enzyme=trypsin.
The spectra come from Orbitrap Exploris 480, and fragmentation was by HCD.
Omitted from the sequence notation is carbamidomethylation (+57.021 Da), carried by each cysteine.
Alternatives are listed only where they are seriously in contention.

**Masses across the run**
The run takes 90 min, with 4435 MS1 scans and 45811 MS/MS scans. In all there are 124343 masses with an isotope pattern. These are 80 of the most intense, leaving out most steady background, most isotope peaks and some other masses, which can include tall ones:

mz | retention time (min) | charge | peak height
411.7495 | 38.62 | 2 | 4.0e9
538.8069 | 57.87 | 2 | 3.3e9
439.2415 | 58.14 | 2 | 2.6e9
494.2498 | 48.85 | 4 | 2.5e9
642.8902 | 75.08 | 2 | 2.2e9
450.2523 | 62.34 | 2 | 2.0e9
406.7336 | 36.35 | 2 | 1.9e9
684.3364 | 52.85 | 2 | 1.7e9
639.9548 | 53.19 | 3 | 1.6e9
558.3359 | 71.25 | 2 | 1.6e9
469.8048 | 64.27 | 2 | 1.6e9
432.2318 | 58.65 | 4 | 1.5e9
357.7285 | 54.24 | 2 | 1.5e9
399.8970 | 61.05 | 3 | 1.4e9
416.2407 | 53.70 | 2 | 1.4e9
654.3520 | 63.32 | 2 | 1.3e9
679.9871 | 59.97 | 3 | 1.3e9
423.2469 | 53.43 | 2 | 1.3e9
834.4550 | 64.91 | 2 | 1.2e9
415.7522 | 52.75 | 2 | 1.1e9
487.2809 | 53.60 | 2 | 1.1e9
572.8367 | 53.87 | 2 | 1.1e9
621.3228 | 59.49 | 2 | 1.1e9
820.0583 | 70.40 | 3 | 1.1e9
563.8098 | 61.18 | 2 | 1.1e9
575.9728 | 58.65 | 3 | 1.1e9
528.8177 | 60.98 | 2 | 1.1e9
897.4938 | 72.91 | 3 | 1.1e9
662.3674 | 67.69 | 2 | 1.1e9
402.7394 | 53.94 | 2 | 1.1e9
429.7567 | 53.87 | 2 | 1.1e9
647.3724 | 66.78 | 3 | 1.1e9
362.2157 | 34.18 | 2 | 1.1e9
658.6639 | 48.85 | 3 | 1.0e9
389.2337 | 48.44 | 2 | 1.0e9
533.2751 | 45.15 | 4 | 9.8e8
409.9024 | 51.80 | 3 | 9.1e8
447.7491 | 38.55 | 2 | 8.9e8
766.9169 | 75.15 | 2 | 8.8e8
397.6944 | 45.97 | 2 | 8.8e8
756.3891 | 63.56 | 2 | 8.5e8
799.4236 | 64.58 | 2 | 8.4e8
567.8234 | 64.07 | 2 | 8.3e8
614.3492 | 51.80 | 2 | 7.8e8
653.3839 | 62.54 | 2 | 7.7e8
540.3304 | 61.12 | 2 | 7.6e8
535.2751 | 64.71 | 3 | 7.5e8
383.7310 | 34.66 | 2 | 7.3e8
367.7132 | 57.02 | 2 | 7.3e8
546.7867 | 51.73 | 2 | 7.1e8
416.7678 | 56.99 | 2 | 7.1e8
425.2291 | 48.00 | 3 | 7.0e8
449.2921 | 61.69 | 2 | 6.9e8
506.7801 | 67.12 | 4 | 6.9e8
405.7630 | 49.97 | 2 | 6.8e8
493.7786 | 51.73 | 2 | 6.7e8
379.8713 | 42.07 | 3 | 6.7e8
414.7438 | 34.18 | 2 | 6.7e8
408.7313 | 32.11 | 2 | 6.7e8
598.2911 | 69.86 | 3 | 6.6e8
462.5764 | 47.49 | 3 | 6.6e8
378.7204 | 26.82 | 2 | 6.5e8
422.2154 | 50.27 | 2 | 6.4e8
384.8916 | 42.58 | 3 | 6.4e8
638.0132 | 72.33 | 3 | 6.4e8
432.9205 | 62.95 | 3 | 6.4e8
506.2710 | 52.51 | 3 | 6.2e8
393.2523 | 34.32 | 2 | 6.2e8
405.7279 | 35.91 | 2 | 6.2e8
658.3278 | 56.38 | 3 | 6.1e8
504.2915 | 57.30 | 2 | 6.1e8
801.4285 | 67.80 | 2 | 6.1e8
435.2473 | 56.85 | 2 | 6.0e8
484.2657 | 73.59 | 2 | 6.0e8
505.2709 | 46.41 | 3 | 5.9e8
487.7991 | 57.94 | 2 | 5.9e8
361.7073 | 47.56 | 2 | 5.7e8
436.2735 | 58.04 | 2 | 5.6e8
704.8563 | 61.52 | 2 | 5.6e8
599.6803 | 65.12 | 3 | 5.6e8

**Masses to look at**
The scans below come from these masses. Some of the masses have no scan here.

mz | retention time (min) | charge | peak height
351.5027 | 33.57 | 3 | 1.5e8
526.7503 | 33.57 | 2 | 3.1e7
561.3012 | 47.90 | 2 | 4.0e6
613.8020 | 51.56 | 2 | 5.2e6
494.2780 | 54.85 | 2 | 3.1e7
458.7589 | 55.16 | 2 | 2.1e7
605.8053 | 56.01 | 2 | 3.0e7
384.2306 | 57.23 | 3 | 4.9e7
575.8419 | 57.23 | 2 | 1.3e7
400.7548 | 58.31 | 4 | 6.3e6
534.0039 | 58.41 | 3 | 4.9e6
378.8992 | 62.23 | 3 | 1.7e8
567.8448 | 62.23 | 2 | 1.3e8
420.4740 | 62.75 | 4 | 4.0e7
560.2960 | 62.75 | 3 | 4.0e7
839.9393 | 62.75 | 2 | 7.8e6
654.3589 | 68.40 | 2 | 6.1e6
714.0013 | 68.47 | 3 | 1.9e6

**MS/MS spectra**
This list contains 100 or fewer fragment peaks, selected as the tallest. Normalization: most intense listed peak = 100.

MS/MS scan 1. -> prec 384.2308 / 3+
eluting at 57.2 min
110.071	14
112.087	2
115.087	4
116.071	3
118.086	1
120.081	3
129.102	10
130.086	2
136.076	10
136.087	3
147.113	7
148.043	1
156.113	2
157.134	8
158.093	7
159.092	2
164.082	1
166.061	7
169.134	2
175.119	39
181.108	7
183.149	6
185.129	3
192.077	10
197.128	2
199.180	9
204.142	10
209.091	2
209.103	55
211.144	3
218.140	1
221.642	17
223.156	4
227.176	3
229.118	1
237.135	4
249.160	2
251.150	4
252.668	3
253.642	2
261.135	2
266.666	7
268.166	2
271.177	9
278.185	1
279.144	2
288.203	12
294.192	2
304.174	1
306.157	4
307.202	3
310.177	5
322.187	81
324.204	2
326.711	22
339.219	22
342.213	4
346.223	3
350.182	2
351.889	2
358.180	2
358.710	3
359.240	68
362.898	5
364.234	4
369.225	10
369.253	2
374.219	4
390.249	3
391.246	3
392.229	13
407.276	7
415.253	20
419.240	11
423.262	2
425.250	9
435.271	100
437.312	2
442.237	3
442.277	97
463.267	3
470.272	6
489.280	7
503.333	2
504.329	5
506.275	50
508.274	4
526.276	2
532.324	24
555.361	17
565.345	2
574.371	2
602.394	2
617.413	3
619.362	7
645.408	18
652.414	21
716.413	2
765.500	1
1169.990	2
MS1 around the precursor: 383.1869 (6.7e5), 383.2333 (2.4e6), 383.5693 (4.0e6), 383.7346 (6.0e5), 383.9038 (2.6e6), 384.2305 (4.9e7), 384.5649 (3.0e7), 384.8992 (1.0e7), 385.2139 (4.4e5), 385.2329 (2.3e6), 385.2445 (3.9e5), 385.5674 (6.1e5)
Marked peaks: 175.119 [y_1 +R] | 288.203 [y_2 +L] | 359.240 [y_3 +A] | 506.275 [y_4 +M(+15.99)] | 253.642 [y_4²⁺] | 619.362 [y_5 +L] | 716.413 [y_6 +P] | 358.710 [y_6²⁺] | 415.253 [y_7²⁺ +L] | 209.103 [b_2 +AH] | 322.187 [b_3 +I] | 435.271 [b_4 +L] | 218.140 [b_4²⁺] | 532.324 [b_5 +P] | 266.666 [b_5²⁺] | 645.408 [b_6 +L] | 158.093 [y_1-NH3] | 271.177 [y_2-NH3] | 342.213 [y_3-NH3] | 442.277 [y_4-CH4SO] | 221.642 [y_4-CH4SO²⁺] | 555.361 [y_5-CH4SO] | 652.414 [y_6-CH4SO] | 326.711 [y_6-CH4SO²⁺] | 765.500 [y_7-CH4SO] | 304.174 [b_3-H2O] | 181.108 [a_2] | 294.192 [a_3] | 407.276 [a_4] | 504.329 [a_5] | 617.413 [a_6] | 362.898 [prec-CH4SO³⁺] | 157.134 [internal AL-CO] | 183.149 [internal LP-CO] | 185.129 [internal AL] | 199.180 [internal IL-CO] | 211.144 [internal LP] | 223.156 [internal HI-CO] | 227.176 [internal IL] | 251.150 [internal HI] | 358.180 [internal PLM(+15.99)] | 364.234 [internal HIL] | 437.312 [internal ILPL] | 110.071 [imm. H] | 112.087 [imm. R-NH3]
Peptide call: AHILPLM(+15.99)ALR
Est. probability: 99%

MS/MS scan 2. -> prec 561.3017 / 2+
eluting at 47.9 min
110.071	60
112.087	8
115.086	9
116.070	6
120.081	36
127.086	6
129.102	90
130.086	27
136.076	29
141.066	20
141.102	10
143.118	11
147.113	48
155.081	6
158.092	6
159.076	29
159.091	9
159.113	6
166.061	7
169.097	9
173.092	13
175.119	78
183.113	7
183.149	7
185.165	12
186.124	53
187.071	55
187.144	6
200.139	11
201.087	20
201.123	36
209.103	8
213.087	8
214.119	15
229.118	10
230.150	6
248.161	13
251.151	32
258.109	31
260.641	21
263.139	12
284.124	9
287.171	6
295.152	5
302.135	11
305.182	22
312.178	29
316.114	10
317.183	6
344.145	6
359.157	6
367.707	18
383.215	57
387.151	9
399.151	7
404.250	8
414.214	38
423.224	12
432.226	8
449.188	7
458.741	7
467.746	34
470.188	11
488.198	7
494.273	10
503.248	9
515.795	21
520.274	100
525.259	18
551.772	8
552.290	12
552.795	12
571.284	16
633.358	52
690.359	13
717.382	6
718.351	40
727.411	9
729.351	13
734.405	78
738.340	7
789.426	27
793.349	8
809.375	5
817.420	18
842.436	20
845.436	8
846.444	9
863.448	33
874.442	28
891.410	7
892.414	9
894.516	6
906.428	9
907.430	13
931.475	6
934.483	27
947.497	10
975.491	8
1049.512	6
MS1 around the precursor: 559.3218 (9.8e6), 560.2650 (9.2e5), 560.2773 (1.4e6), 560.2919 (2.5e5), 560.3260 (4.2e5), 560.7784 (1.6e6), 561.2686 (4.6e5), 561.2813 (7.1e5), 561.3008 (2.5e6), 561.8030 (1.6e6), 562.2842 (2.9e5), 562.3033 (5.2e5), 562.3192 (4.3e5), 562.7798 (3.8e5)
Marked peaks: 147.113 [y_1 +K] | 248.161 [y_2 +T] | 305.182 [y_3 +G] | 404.250 [y_4 +V] | 571.284 [b_5] | 718.351 [b_6 +F] | 817.420 [b_7 +V] | 874.442 [b_8 +G] | 975.491 [b_9 +T] | 129.102 [y_1-H2O] | 130.086 [y_1-NH3] | 230.150 [y_2-H2O] | 287.171 [y_3-H2O] | 690.359 [a_6] | 789.426 [a_7] | 846.444 [a_8] | 947.497 [a_9] | 552.290 [prec-H2O²⁺] | 112.087 [imm. R-NH3] | 120.081 [imm. F] | 552.795 [prec-H2O²⁺ 13C]
Peptide call: RDELGFVGTK
Est. probability: 99%

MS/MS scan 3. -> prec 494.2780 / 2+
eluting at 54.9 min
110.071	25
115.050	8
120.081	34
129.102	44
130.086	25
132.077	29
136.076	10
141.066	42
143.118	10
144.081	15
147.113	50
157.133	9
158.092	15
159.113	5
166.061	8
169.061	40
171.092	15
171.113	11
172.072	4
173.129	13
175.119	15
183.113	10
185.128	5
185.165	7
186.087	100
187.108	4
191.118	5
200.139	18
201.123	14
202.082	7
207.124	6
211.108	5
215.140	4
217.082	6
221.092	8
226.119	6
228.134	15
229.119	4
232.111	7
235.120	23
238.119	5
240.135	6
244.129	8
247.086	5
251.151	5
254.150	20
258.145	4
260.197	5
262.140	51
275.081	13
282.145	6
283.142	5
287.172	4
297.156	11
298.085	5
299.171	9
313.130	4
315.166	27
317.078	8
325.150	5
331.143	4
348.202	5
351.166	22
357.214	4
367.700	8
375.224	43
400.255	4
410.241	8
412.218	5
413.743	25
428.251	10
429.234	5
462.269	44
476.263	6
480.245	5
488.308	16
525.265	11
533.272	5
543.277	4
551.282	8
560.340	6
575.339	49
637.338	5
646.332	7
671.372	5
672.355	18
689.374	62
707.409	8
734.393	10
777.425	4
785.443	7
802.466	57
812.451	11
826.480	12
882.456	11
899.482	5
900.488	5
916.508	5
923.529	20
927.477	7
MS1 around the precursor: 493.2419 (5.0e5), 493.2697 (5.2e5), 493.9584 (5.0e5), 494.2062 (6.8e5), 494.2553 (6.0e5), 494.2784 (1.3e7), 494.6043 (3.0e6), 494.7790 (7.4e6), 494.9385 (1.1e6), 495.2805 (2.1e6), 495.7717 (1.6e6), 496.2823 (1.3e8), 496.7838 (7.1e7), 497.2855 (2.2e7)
Marked peaks: 147.113 [y_1 +K] | 262.140 [y_2 +D] | 375.224 [y_3 +L] | 488.308 [y_4 +L] | 575.339 [y_5 +S] | 802.466 [y_7 +LN] | 916.508 [y_8 +N] | 186.087 [b_2 +AN] | 299.171 [b_3 +L] | 129.102 [y_1-H2O] | 130.086 [y_1-NH3] | 244.129 [y_2-H2O] | 357.214 [y_3-H2O] | 671.372 [y_6-H2O] | 672.355 [y_6-NH3] | 785.443 [y_7-NH3] | 899.482 [y_8-NH3] | 169.061 [b_2-NH3] | 282.145 [b_3-NH3] | 158.092 [a_2] | 297.156 [internal LNS-H2O] | 315.166 [internal LNS] | 428.251 [internal LNSL] | 429.234 [internal SLLD] | 900.488 [y_8-NH3 13C]
Peptide call: ANLNSLLDK
Est. probability: 99%

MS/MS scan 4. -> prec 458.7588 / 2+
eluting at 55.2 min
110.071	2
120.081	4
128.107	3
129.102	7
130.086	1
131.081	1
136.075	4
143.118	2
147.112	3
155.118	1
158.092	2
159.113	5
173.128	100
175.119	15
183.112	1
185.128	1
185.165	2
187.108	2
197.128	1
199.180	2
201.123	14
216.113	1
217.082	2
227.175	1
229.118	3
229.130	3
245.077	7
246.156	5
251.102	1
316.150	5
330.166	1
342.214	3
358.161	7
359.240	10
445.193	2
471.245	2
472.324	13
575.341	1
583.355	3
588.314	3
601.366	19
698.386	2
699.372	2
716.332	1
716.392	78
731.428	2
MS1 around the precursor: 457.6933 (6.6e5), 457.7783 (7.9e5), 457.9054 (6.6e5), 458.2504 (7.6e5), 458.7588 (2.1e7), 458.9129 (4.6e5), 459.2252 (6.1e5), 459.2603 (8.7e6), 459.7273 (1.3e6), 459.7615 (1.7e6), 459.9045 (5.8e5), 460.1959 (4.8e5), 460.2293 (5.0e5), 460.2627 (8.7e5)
Marked peaks: 175.119 [y_1 +R] | 246.156 [y_2 +A] | 359.240 [y_3 +I] | 472.324 [y_4 +I] | 601.366 [y_5 +E] | 716.392 [y_6 +D] | 201.123 [b_2 +VT] | 316.150 [b_3 +D] | 445.193 [b_4 +E] | 158.092 [y_1-NH3] | 229.130 [y_2-NH3] | 342.214 [y_3-NH3] | 583.355 [y_5-H2O] | 698.386 [y_6-H2O] | 699.372 [y_6-NH3] | 183.112 [b_2-H2O] | 173.128 [a_2] | 185.128 [internal IA] | 199.180 [internal II-CO] | 217.082 [internal TD] | 227.175 [internal II] | 245.077 [internal DE] | 358.161 [internal DEI] | 471.245 [internal DEII]
Peptide call: VTDEIIAR
Est. probability: 90%

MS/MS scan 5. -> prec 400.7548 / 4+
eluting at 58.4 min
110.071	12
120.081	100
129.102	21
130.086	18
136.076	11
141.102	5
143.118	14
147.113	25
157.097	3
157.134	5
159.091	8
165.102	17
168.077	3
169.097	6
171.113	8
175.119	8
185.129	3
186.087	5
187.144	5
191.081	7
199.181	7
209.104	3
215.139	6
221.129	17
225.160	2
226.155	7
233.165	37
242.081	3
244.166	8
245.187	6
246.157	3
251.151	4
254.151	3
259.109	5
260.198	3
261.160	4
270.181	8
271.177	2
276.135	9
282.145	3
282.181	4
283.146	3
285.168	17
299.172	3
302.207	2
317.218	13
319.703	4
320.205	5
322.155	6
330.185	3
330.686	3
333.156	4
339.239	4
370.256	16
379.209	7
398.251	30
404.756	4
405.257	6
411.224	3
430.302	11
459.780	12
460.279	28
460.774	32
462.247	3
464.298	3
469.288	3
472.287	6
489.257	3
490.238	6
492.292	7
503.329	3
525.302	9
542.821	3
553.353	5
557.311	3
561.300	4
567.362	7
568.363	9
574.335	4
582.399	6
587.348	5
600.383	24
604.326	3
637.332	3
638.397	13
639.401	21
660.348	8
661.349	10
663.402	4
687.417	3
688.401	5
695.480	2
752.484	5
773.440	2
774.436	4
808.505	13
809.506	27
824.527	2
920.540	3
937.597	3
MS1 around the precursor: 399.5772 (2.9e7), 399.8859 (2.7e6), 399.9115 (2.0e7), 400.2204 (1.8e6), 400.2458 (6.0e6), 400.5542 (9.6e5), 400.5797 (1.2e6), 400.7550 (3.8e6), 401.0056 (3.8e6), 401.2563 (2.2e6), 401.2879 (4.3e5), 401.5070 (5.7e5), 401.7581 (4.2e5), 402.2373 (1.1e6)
Marked peaks: 147.113 [y_1 +K] | 244.166 [y_2 +P] | 582.399 [y_5 +PKL] | 695.480 [y_6 +L] | 824.527 [y_7 +E] | 553.353 [y_10²⁺ +PAL] | 285.168 [b_2 +RQ] | 398.251 [b_3 +L] | 663.402 [b_6 +PPA] | 129.102 [y_1-H2O] | 130.086 [y_1-NH3] | 226.155 [y_2-H2O] | 339.239 [y_3-H2O] | 370.256 [a_3]
Peptide call: RQLPPALELPKLPK
Est. probability: 99%
Apparently also in the isolation window: LFQGIAHIGIK, 3+, precursor 399.58. Ions: 260.198 [y_2] | 261.160 [b_2] | 317.218 [y_3] | 430.302 [y_4] | 567.362 [y_5] | 638.397 [y_6] | 808.505 [y_8]

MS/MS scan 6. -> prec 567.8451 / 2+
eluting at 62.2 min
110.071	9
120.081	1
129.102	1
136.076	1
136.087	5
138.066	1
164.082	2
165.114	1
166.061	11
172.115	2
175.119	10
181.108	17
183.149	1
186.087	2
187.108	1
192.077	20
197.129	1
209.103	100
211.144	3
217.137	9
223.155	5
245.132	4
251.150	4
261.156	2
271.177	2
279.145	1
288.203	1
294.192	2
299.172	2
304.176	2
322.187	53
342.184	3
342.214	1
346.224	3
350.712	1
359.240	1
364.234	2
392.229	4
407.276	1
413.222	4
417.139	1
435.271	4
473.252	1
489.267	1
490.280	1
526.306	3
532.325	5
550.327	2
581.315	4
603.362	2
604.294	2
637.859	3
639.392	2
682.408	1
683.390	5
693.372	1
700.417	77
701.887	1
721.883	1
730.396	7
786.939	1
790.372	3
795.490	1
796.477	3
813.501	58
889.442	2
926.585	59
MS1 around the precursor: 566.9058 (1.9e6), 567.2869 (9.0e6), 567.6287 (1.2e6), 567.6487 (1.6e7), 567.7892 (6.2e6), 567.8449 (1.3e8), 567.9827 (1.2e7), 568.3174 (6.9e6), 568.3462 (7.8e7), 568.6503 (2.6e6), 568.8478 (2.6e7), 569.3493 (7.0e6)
Against scan 1, the neutral mass is about 15.99 Da lighter. The peaks in common include that scan's b_2, b_3, b_4, b_5, y_1, y_2 and y_3. Shifted by that mass, divided by the ion's charge: that scan's y_4 to 490.280, y_5 to 603.362, y_6 to 700.417, y_6²⁺ to 350.712.
Marked peaks: 175.119 [y_1 +R] | 288.203 [y_2 +L] | 359.240 [y_3 +A] | 490.280 [y_4 +M] | 603.362 [y_5 +L] | 700.417 [y_6 +P] | 350.712 [y_6²⁺] | 813.501 [y_7 +L] | 926.585 [y_8 +I] | 209.103 [b_2 +AH] | 322.187 [b_3 +I] | 435.271 [b_4 +L] | 532.325 [b_5 +P] | 271.177 [y_2-NH3] | 342.214 [y_3-NH3] | 473.252 [y_4-NH3] | 683.390 [y_6-NH3] | 796.477 [y_7-NH3] | 304.176 [b_3-H2O] | 181.108 [a_2] | 294.192 [a_3] | 407.276 [a_4] | 183.149 [internal LP-CO] | 211.144 [internal LP] | 217.137 [internal LM-CO] | 223.155 [internal HI-CO] | 245.132 [internal LM] | 251.150 [internal HI] | 342.184 [internal PLM] | 364.234 [internal HIL] | 413.222 [internal PLMA] | 526.306 [internal PLMAL] | 110.071 [imm. H]
Peptide call: AHILPLMALR
Est. probability: 99%

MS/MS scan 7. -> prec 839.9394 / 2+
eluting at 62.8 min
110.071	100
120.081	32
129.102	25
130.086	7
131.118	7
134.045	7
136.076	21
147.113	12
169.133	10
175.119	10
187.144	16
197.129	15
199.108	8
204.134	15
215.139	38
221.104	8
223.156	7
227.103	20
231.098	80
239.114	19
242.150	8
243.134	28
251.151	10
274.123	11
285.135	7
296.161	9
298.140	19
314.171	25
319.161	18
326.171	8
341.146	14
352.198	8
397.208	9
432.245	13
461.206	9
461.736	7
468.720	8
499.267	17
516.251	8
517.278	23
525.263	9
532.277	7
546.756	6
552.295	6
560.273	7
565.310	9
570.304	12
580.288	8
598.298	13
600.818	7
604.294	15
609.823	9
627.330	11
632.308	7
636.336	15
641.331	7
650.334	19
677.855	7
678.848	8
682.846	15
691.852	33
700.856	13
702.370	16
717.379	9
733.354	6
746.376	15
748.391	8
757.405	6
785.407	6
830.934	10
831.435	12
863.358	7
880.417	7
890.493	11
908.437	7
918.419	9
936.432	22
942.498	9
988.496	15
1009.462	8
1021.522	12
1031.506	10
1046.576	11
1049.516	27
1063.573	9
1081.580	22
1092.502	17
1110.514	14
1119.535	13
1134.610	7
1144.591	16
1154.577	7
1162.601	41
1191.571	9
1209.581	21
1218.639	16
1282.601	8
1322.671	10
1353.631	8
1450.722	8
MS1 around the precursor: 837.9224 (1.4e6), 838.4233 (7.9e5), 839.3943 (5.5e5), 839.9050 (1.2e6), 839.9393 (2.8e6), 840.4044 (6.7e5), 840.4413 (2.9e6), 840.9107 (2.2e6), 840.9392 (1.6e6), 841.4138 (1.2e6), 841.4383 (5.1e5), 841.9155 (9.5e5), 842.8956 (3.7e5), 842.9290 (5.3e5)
Marked peaks: 517.278 [y_4] | 1081.580 [y_10] | 1218.639 [y_11 +H] | 609.823 [y_11²⁺] | 243.134 [b_2 +EL] | 314.171 [b_3 +A] | 598.298 [b_5 +FH] | 936.432 [b_9] | 468.720 [b_9²⁺] | 1049.516 [b_10 +L] | 525.263 [b_10²⁺] | 1162.601 [b_11 +L] | 650.334 [b_12²⁺ +H] | 700.856 [b_13²⁺ +T] | 757.405 [b_14²⁺ +L] | 499.267 [y_4-H2O] | 1063.573 [y_10-H2O] | 600.818 [y_11-H2O²⁺] | 296.161 [b_3-H2O] | 580.288 [b_5-H2O] | 918.419 [b_9-H2O] | 1031.506 [b_10-H2O] | 1144.591 [b_11-H2O] | 641.331 [b_12-H2O²⁺] | 691.852 [b_13-H2O²⁺] | 748.391 [b_14-H2O²⁺] | 215.139 [a_2] | 570.304 [a_5] | 908.437 [a_9] | 1021.522 [a_10] | 1134.610 [a_11] | 830.934 [prec-H2O²⁺] | 221.104 [internal HT-H2O] | 223.156 [internal HL-CO] | 239.114 [internal HT] | 251.151 [internal HL] | 285.135 [internal FH] | 352.198 [internal LHT] | 110.071 [imm. H] | 120.081 [imm. F] | 831.435 [prec-H2O²⁺ 13C]
Peptide call: ELAFHGSGHLLHTLF
Est. probability: 99%

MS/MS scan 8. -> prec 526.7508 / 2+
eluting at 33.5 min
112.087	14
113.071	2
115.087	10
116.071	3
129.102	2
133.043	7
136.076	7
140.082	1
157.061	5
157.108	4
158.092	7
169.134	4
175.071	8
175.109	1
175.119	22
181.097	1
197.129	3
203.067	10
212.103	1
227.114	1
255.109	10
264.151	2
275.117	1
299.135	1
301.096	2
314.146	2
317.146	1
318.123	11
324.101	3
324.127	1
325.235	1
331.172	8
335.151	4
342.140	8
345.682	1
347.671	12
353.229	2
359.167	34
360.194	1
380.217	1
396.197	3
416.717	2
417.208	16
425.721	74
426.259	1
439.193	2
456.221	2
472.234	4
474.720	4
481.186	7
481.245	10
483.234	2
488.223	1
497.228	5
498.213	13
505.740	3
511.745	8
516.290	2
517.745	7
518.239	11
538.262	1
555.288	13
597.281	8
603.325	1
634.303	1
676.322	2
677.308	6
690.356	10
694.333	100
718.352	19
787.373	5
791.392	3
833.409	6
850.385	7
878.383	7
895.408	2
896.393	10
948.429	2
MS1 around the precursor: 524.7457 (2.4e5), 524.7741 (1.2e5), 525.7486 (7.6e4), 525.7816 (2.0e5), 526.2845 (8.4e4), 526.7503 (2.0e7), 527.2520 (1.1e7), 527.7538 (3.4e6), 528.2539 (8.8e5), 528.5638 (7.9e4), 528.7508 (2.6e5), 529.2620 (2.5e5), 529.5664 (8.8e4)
Marked peaks: 175.119 [y_1 +R] | 335.151 [y_2 +C] | 498.213 [y_3 +Y] | 597.281 [y_4 +V] | 694.333 [y_5 +P] | 347.671 [y_5²⁺] | 425.721 [y_6²⁺ +R] | 483.234 [y_7²⁺ +D] | 203.067 [b_2 +SD] | 359.167 [b_3 +R] | 456.221 [b_4 +P] | 555.288 [b_5 +V] | 718.352 [b_6 +Y] | 878.383 [b_7 +C] | 157.108 [y_1-H2O] | 158.092 [y_1-NH3] | 318.123 [y_2-NH3] | 481.186 [y_3-NH3] | 677.308 [y_5-NH3] | 833.409 [y_6-NH3] | 417.208 [y_6-NH3²⁺] | 948.429 [y_7-NH3] | 474.720 [y_7-NH3²⁺] | 342.140 [b_3-NH3] | 439.193 [b_4-NH3] | 538.262 [b_5-NH3] | 175.071 [a_2] | 331.172 [a_3] | 690.356 [a_6] | 850.385 [a_7] | 517.745 [prec-H2O²⁺] | 518.239 [prec-NH3²⁺] | 169.134 [internal PV-CO] | 197.129 [internal PV] | 324.101 [internal YC] | 353.229 [internal RPV] | 360.194 [internal PVY] | 516.290 [internal RPVY] | 112.087 [imm. R-NH3] | 133.043 [imm. C(cam)] | 136.076 [imm. Y]
Peptide call: SDRPVYCR
Est. probability: 99%

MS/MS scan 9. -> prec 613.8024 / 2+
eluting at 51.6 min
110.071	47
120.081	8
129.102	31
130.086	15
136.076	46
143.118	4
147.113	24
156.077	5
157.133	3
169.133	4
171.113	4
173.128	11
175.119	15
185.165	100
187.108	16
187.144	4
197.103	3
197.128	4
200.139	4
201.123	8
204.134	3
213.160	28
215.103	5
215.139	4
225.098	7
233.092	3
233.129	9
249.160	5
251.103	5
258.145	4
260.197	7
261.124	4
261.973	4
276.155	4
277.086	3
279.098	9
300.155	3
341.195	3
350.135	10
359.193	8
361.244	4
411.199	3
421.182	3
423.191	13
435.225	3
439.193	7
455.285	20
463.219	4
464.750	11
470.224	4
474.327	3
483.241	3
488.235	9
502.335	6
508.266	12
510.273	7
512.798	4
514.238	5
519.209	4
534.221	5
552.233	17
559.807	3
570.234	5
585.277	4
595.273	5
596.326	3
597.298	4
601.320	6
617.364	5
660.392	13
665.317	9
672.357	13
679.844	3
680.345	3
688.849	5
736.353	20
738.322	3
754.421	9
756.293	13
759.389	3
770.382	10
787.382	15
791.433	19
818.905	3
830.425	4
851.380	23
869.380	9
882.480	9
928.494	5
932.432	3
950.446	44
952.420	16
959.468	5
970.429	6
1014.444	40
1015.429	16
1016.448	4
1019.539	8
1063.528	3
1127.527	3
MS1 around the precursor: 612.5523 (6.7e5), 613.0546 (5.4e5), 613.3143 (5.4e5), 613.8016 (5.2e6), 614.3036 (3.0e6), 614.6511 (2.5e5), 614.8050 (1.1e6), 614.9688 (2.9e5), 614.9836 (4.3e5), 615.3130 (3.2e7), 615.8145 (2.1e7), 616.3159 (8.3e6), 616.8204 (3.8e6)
Marked peaks: 147.113 [y_1 +K] | 276.155 [y_2 +E] | 423.191 [y_3 +M(+15.99)] | 552.233 [y_4 +E] | 665.317 [y_5 +I] | 736.353 [y_6 +A] | 851.380 [y_7 +D] | 1014.444 [y_8 +Y] | 1127.527 [y_9 +I] | 213.160 [b_2 +VI] | 129.102 [y_1-H2O] | 130.086 [y_1-NH3] | 258.145 [y_2-H2O] | 359.193 [y_3-CH4SO] | 488.235 [y_4-CH4SO] | 534.221 [y_4-H2O] | 601.320 [y_5-CH4SO] | 672.357 [y_6-CH4SO] | 787.382 [y_7-CH4SO] | 950.446 [y_8-CH4SO] | 1063.528 [y_9-CH4SO] | 185.165 [a_2] | 300.155 [internal DAI] | 350.135 [internal YDA] | 463.219 [internal IYDA] | 519.209 [internal IEM(+15.99)E] | 136.076 [imm. Y]
Peptide call: VIYDAIEM(+15.99)EK
Est. probability: 99%

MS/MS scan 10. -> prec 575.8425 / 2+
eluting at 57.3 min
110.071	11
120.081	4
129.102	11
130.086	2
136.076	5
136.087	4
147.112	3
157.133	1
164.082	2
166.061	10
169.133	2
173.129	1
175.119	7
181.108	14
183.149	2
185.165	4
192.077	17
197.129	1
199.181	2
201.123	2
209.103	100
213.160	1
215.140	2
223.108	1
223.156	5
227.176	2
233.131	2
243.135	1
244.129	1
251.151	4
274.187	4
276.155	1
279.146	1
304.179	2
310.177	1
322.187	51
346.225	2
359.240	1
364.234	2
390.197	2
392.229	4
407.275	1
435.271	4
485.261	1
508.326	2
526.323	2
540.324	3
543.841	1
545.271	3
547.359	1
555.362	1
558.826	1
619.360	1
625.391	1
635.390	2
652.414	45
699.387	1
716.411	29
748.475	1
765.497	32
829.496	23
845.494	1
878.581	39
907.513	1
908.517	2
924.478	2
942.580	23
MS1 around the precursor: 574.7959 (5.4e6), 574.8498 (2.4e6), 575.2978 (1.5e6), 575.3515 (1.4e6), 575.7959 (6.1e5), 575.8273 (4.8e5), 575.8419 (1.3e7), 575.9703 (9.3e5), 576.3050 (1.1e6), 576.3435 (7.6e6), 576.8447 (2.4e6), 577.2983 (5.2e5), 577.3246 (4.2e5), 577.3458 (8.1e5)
The same neutral mass as scan 1, in a different charge state and at about the same time. The peaks in common include scan 1's b_2, b_3, b_4, y_1, y_3, y_5 and y_6.
Marked peaks: 175.119 [y_1 +R] | 359.240 [y_3 +AL] | 619.360 [y_5 +LM(+15.99)] | 716.411 [y_6 +P] | 829.496 [y_7 +L] | 942.580 [y_8 +I] | 540.324 [y_9²⁺ +H] | 209.103 [b_2 +AH] | 322.187 [b_3 +I] | 435.271 [b_4 +L] | 555.362 [y_5-CH4SO] | 652.414 [y_6-CH4SO] | 699.387 [y_6-NH3] | 765.497 [y_7-CH4SO] | 878.581 [y_8-CH4SO] | 508.326 [y_9-CH4SO²⁺] | 304.179 [b_3-H2O] | 181.108 [a_2] | 407.275 [a_4] | 543.841 [prec-CH4SO²⁺] | 199.181 [internal IL-CO] | 223.156 [internal HI-CO] | 227.176 [internal IL] | 251.151 [internal HI] | 364.234 [internal HIL] | 110.071 [imm. H]
Peptide call: AHILPLM(+15.99)ALR
Est. probability: 99%

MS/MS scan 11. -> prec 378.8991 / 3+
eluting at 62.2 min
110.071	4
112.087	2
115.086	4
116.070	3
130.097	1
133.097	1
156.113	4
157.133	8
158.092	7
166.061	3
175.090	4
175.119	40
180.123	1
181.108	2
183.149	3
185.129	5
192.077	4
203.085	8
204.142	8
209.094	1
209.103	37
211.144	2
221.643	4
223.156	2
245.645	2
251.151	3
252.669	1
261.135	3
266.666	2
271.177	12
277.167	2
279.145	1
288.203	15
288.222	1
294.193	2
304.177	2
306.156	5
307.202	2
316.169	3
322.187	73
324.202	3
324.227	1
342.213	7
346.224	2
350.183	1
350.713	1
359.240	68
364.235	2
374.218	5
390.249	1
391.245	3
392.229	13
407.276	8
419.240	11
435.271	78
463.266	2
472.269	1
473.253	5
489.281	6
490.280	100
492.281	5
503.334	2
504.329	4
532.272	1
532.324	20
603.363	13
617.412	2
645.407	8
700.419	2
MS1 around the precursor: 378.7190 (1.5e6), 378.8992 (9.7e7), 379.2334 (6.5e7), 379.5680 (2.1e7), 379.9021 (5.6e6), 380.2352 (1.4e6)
Same neutral mass as scan 6, in a different charge state and at about the same time. Shared peaks include scan 6's b_5, y_1, y_2, y_3, y_4, y_5, y_6 and y_6²⁺.
Marked peaks: 175.119 [y_1 +R] | 288.203 [y_2 +L] | 359.240 [y_3 +A] | 180.123 [y_3²⁺] | 490.280 [y_4 +M] | 245.645 [y_4²⁺] | 603.363 [y_5 +L] | 700.419 [y_6 +P] | 350.713 [y_6²⁺] | 209.103 [b_2 +AH] | 322.187 [b_3 +I] | 435.271 [b_4 +L] | 532.324 [b_5 +P] | 266.666 [b_5²⁺] | 645.407 [b_6 +L] | 158.092 [y_1-NH3] | 271.177 [y_2-NH3] | 342.213 [y_3-NH3] | 472.269 [y_4-H2O] | 473.253 [y_4-NH3] | 304.177 [b_3-H2O] | 181.108 [a_2] | 294.193 [a_3] | 407.276 [a_4] | 504.329 [a_5] | 617.412 [a_6] | 157.133 [internal AL-CO] | 175.090 [internal MA-CO] | 183.149 [internal LP-CO] | 185.129 [internal AL] | 203.085 [internal MA] | 211.144 [internal LP] | 223.156 [internal HI-CO] | 251.151 [internal HI] | 316.169 [internal LMA] | 324.227 [internal ILP] | 364.235 [internal HIL] | 110.071 [imm. H] | 112.087 [imm. R-NH3]
Peptide call: AHILPLMALR
Est. probability: 99%

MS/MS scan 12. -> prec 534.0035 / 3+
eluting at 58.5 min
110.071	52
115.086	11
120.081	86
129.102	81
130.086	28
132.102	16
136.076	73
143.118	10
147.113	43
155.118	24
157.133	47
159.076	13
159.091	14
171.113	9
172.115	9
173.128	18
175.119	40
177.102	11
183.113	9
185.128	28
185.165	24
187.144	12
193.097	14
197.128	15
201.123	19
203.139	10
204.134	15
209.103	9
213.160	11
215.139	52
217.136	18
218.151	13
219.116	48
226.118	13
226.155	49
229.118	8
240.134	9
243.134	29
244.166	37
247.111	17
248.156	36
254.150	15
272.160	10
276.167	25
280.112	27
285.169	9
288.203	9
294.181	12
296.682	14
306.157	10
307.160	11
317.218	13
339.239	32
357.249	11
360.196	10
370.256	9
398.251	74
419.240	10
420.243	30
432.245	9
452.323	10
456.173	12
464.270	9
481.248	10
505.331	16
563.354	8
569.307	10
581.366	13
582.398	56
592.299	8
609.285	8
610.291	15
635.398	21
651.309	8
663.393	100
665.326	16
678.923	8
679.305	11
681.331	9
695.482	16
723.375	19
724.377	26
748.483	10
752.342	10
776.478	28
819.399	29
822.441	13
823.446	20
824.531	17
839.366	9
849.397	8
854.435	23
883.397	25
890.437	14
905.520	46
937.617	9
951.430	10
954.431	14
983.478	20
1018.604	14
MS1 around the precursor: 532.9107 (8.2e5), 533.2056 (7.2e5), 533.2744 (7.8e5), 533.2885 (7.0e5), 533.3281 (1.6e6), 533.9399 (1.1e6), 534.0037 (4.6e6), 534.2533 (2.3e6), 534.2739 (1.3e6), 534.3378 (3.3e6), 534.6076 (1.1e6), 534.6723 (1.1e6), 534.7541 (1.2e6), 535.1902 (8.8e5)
Same neutral mass as scan 5, at another charge and at about the same time. Recurring here: that scan's b_2, b_3, b_6, y_1, y_2, y_5, y_6 and y_7.
Marked peaks: 147.113 [y_1 +K] | 244.166 [y_2 +P] | 357.249 [y_3 +L] | 582.398 [y_5 +PK] | 695.482 [y_6 +L] | 824.531 [y_7 +E] | 937.617 [y_8 +L] | 285.169 [b_2 +RQ] | 398.251 [b_3 +L] | 248.156 [b_4²⁺ +P] | 296.682 [b_5²⁺ +P] | 663.393 [b_6 +A] | 776.478 [b_7 +L] | 905.520 [b_8 +E] | 1018.604 [b_9 +L] | 678.923 [b_12²⁺ +PKL] | 129.102 [y_1-H2O] | 130.086 [y_1-NH3] | 226.155 [y_2-H2O] | 339.239 [y_3-H2O] | 370.256 [a_3] | 635.398 [a_6] | 748.483 [a_7] | 452.323 [internal LPKL]
Peptide call: RQLPPALELPKLPK
Est. probability: 99%

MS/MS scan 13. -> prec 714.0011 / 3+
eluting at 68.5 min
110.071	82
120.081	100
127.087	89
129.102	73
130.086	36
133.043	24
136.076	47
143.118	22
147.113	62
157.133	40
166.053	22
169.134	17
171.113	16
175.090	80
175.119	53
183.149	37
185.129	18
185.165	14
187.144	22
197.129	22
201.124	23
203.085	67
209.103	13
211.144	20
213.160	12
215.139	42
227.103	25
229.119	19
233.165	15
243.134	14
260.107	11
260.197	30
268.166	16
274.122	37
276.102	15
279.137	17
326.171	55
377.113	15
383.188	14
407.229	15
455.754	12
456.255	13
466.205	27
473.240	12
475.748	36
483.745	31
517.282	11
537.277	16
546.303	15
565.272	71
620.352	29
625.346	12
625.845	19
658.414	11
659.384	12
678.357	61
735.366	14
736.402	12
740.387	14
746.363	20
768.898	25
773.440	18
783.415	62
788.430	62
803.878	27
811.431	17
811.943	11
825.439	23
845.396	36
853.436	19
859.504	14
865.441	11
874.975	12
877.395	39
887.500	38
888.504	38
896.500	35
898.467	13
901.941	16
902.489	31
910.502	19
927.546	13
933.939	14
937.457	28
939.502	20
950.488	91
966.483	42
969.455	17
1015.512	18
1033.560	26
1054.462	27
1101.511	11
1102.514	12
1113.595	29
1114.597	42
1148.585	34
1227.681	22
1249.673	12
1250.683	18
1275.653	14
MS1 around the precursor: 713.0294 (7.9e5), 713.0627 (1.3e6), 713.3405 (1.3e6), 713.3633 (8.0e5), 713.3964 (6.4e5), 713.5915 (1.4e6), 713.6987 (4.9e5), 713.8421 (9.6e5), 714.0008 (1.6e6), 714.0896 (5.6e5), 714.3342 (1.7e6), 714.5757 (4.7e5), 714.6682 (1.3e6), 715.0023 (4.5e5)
Marked peaks: 175.119 [y_1 +R] | 620.352 [y_5] | 783.415 [y_6 +Y] | 896.500 [y_7 +L] | 1033.560 [y_8 +H] | 517.282 [y_8²⁺] | 1148.585 [y_9 +D] | 746.363 [y_12²⁺ +DEV] | 803.878 [y_13²⁺ +D] | 877.395 [y_14²⁺ +M(+15.99)] | 933.939 [y_15²⁺ +L] | 969.455 [y_16²⁺ +A] | 203.085 [b_2 +AM] | 274.122 [b_3 +A] | 845.396 [y_14-CH4SO²⁺] | 901.941 [y_15-CH4SO²⁺] | 937.457 [y_16-CH4SO²⁺] | 175.090 [a_2] | 110.071 [imm. H] | 120.081 [imm. F] | 136.076 [imm. Y]
Peptide call: AMALM(+15.99)DDEVDHLYAQVFR
Est. probability: 99%

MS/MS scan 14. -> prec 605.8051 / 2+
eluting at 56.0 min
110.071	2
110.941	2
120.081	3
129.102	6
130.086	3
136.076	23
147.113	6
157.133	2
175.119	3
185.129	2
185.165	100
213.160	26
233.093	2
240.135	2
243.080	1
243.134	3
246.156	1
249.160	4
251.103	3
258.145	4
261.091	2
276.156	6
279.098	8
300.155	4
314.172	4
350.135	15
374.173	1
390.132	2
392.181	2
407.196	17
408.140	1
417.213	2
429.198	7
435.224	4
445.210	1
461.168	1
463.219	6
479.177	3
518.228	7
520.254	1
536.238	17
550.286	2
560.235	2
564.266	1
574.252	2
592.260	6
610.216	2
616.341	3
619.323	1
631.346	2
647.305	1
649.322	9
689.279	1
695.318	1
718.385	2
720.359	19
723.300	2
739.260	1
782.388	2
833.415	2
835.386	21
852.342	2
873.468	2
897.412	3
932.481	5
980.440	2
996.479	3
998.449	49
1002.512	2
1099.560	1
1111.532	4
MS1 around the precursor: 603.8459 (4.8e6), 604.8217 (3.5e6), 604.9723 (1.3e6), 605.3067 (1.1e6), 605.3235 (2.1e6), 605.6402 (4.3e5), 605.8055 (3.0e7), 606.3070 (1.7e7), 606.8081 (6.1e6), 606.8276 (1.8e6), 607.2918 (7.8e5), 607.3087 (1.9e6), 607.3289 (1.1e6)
Against scan 9, this peptide measures about 15.99 Da lighter. Shared peaks include that scan's b_2, y_1 and y_2. Moved by the same mass: scan 9's y_3 to 407.196, y_4 to 536.238, y_5 to 649.322, y_6 to 720.359, y_7 to 835.386.
Marked peaks: 147.113 [y_1 +K] | 276.156 [y_2 +E] | 407.196 [y_3 +M] | 536.238 [y_4 +E] | 649.322 [y_5 +I] | 720.359 [y_6 +A] | 835.386 [y_7 +D] | 998.449 [y_8 +Y] | 1111.532 [y_9 +I] | 213.160 [b_2 +VI] | 129.102 [y_1-H2O] | 130.086 [y_1-NH3] | 258.145 [y_2-H2O] | 518.228 [y_4-H2O] | 980.440 [y_8-H2O] | 185.165 [a_2] | 157.133 [internal AI-CO] | 185.129 [internal AI] | 233.093 [internal EM-CO] | 243.080 [internal EM-H2O] | 243.134 [internal IE] | 251.103 [internal YD-CO] | 261.091 [internal EM] | 279.098 [internal YD] | 300.155 [internal DAI] | 314.172 [internal AIE] | 350.135 [internal YDA] | 374.173 [internal IEM] | 390.132 [internal EME] | 392.181 [internal IYD] | 429.198 [internal DAIE] | 445.210 [internal AIEM] | 463.219 [internal IYDA] | 136.076 [imm. Y]
Peptide call: VIYDAIEMEK
Est. probability: 99%
Apparently also in the isolation window: LVVDYVM(+15.99)TPR, 2+, precursor 604.82. Ions: 175.119 [y_1] | 520.254 [y_4] | 619.323 [y_5] | 782.388 [y_6] | 897.412 [y_7] | 996.479 [y_8]

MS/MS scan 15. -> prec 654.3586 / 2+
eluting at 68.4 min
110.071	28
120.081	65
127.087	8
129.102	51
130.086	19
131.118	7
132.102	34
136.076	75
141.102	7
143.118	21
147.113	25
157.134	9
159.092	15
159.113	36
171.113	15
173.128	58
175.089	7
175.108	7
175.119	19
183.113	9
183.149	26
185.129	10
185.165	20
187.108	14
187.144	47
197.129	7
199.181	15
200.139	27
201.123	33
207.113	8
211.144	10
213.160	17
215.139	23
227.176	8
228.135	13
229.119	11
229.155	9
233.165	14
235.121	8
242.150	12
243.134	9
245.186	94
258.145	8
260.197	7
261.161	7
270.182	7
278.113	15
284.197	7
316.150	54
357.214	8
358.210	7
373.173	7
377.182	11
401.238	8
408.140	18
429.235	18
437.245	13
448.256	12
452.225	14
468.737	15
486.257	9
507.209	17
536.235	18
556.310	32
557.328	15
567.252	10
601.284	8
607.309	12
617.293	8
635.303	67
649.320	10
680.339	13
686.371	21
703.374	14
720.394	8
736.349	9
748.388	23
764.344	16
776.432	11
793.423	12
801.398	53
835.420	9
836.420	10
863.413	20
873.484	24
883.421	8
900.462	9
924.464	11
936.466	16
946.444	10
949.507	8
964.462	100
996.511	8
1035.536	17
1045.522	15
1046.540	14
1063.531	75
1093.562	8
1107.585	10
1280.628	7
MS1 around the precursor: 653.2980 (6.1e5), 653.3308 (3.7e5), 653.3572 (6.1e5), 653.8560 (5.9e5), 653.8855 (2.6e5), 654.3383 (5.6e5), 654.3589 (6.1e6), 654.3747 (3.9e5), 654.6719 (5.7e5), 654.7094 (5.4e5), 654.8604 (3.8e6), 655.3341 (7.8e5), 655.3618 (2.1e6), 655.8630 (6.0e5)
Marked peaks: 132.102 [y_1 +L] | 245.186 [y_2 +I] | 1107.585 [y_9] | 201.123 [b_2 +SL] | 316.150 [b_3 +D] | 429.235 [b_4 +L] | 557.328 [b_5 +K] | 686.371 [b_6 +E] | 801.398 [b_7 +D] | 964.462 [b_8 +Y] | 1063.531 [b_9 +V] | 227.176 [y_2-H2O] | 183.113 [b_2-H2O] | 946.444 [b_8-H2O] | 1045.522 [b_9-H2O] | 173.128 [a_2] | 401.238 [a_4] | 936.466 [a_8] | 1035.536 [a_9] | 357.214 [internal DLK] | 373.173 [internal KED] | 408.140 [internal EDY] | 486.257 [internal DLKE] | 507.209 [internal EDYV] | 536.235 [internal KEDY] | 136.076 [imm. Y]
Peptide call: SLDLKEDYVIL
Est. probability: 99%

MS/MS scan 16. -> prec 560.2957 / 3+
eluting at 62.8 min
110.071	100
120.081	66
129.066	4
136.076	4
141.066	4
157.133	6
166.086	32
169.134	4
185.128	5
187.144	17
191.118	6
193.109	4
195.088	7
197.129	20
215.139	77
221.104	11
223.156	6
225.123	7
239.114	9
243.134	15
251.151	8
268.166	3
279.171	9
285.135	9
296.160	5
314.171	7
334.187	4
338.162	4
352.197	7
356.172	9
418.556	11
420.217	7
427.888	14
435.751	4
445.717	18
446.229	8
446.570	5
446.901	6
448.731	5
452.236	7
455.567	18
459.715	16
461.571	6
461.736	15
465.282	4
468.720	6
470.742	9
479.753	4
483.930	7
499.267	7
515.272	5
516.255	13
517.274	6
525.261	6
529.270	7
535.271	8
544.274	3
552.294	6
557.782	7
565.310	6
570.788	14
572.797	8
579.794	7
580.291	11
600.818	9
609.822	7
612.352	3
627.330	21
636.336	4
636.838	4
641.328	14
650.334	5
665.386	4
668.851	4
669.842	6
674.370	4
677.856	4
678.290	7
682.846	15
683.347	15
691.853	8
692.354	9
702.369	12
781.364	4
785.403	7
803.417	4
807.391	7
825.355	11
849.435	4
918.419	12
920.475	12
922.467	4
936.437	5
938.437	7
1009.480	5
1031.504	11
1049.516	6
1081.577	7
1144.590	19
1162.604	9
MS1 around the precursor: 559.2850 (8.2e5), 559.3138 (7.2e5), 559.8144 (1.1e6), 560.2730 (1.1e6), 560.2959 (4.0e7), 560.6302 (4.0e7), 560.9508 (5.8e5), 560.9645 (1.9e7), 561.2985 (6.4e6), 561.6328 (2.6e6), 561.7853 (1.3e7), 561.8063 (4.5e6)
The same neutral mass as scan 7, in a different charge state and at about the same time. Recurring here: scan 7's b_9²⁺, b_10, b_10²⁺, b_11, b_12²⁺, y_4, y_10 and y_11²⁺.
Marked peaks: 166.086 [y_1 +F] | 279.171 [y_2 +L] | 517.274 [y_4 +HT] | 1081.577 [y_10] | 609.822 [y_11²⁺ +H] | 243.134 [b_2 +EL] | 314.171 [b_3 +A] | 936.437 [b_9] | 468.720 [b_9²⁺] | 1049.516 [b_10 +L] | 525.261 [b_10²⁺] | 1162.604 [b_11 +L] | 650.334 [b_12²⁺ +H] | 499.267 [y_4-H2O] | 612.352 [y_5-H2O] | 600.818 [y_11-H2O²⁺] | 225.123 [b_2-H2O] | 296.160 [b_3-H2O] | 580.291 [b_5-H2O] | 781.364 [b_8-H2O] | 918.419 [b_9-H2O] | 459.715 [b_9-H2O²⁺] | 1031.504 [b_10-H2O] | 516.255 [b_10-H2O²⁺] | 1144.590 [b_11-H2O] | 572.797 [b_11-H2O²⁺] | 641.328 [b_12-H2O²⁺] | 691.853 [b_13-H2O²⁺] | 215.139 [a_2] | 157.133 [internal LA-CO] | 185.128 [internal LA] | 195.088 [internal HG] | 221.104 [internal HT-H2O] | 223.156 [internal HL-CO] | 239.114 [internal HT] | 251.151 [internal HL] | 285.135 [internal FH] | 334.187 [internal LHT-H2O] | 352.197 [internal LHT] | 356.172 [internal AFH] | 465.282 [internal LLHT] | 110.071 [imm. H] | 120.081 [imm. F] | 692.354 [b_13-H2O²⁺ 13C]
Peptide call: ELAFHGSGHLLHTLF
Est. probability: 99%

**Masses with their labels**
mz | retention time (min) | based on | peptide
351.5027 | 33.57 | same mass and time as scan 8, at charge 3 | SDRPVYCR
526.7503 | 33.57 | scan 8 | SDRPVYCR
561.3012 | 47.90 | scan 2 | RDELGFVGTK
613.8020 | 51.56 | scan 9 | VIYDAIEM(+15.99)EK
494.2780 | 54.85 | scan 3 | ANLNSLLDK
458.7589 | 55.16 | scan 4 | VTDEIIAR
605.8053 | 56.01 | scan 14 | VIYDAIEMEK
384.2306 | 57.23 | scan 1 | AHILPLM(+15.99)ALR
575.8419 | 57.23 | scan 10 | AHILPLM(+15.99)ALR
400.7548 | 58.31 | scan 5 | RQLPPALELPKLPK
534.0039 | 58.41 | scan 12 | RQLPPALELPKLPK
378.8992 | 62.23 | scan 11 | AHILPLMALR
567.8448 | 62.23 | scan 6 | AHILPLMALR
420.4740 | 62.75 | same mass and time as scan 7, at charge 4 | ELAFHGSGHLLHTLF
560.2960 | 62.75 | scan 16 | ELAFHGSGHLLHTLF
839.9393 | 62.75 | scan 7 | ELAFHGSGHLLHTLF
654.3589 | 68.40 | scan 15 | SLDLKEDYVIL
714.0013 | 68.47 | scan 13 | AMALM(+15.99)DDEVDHLYAQVFR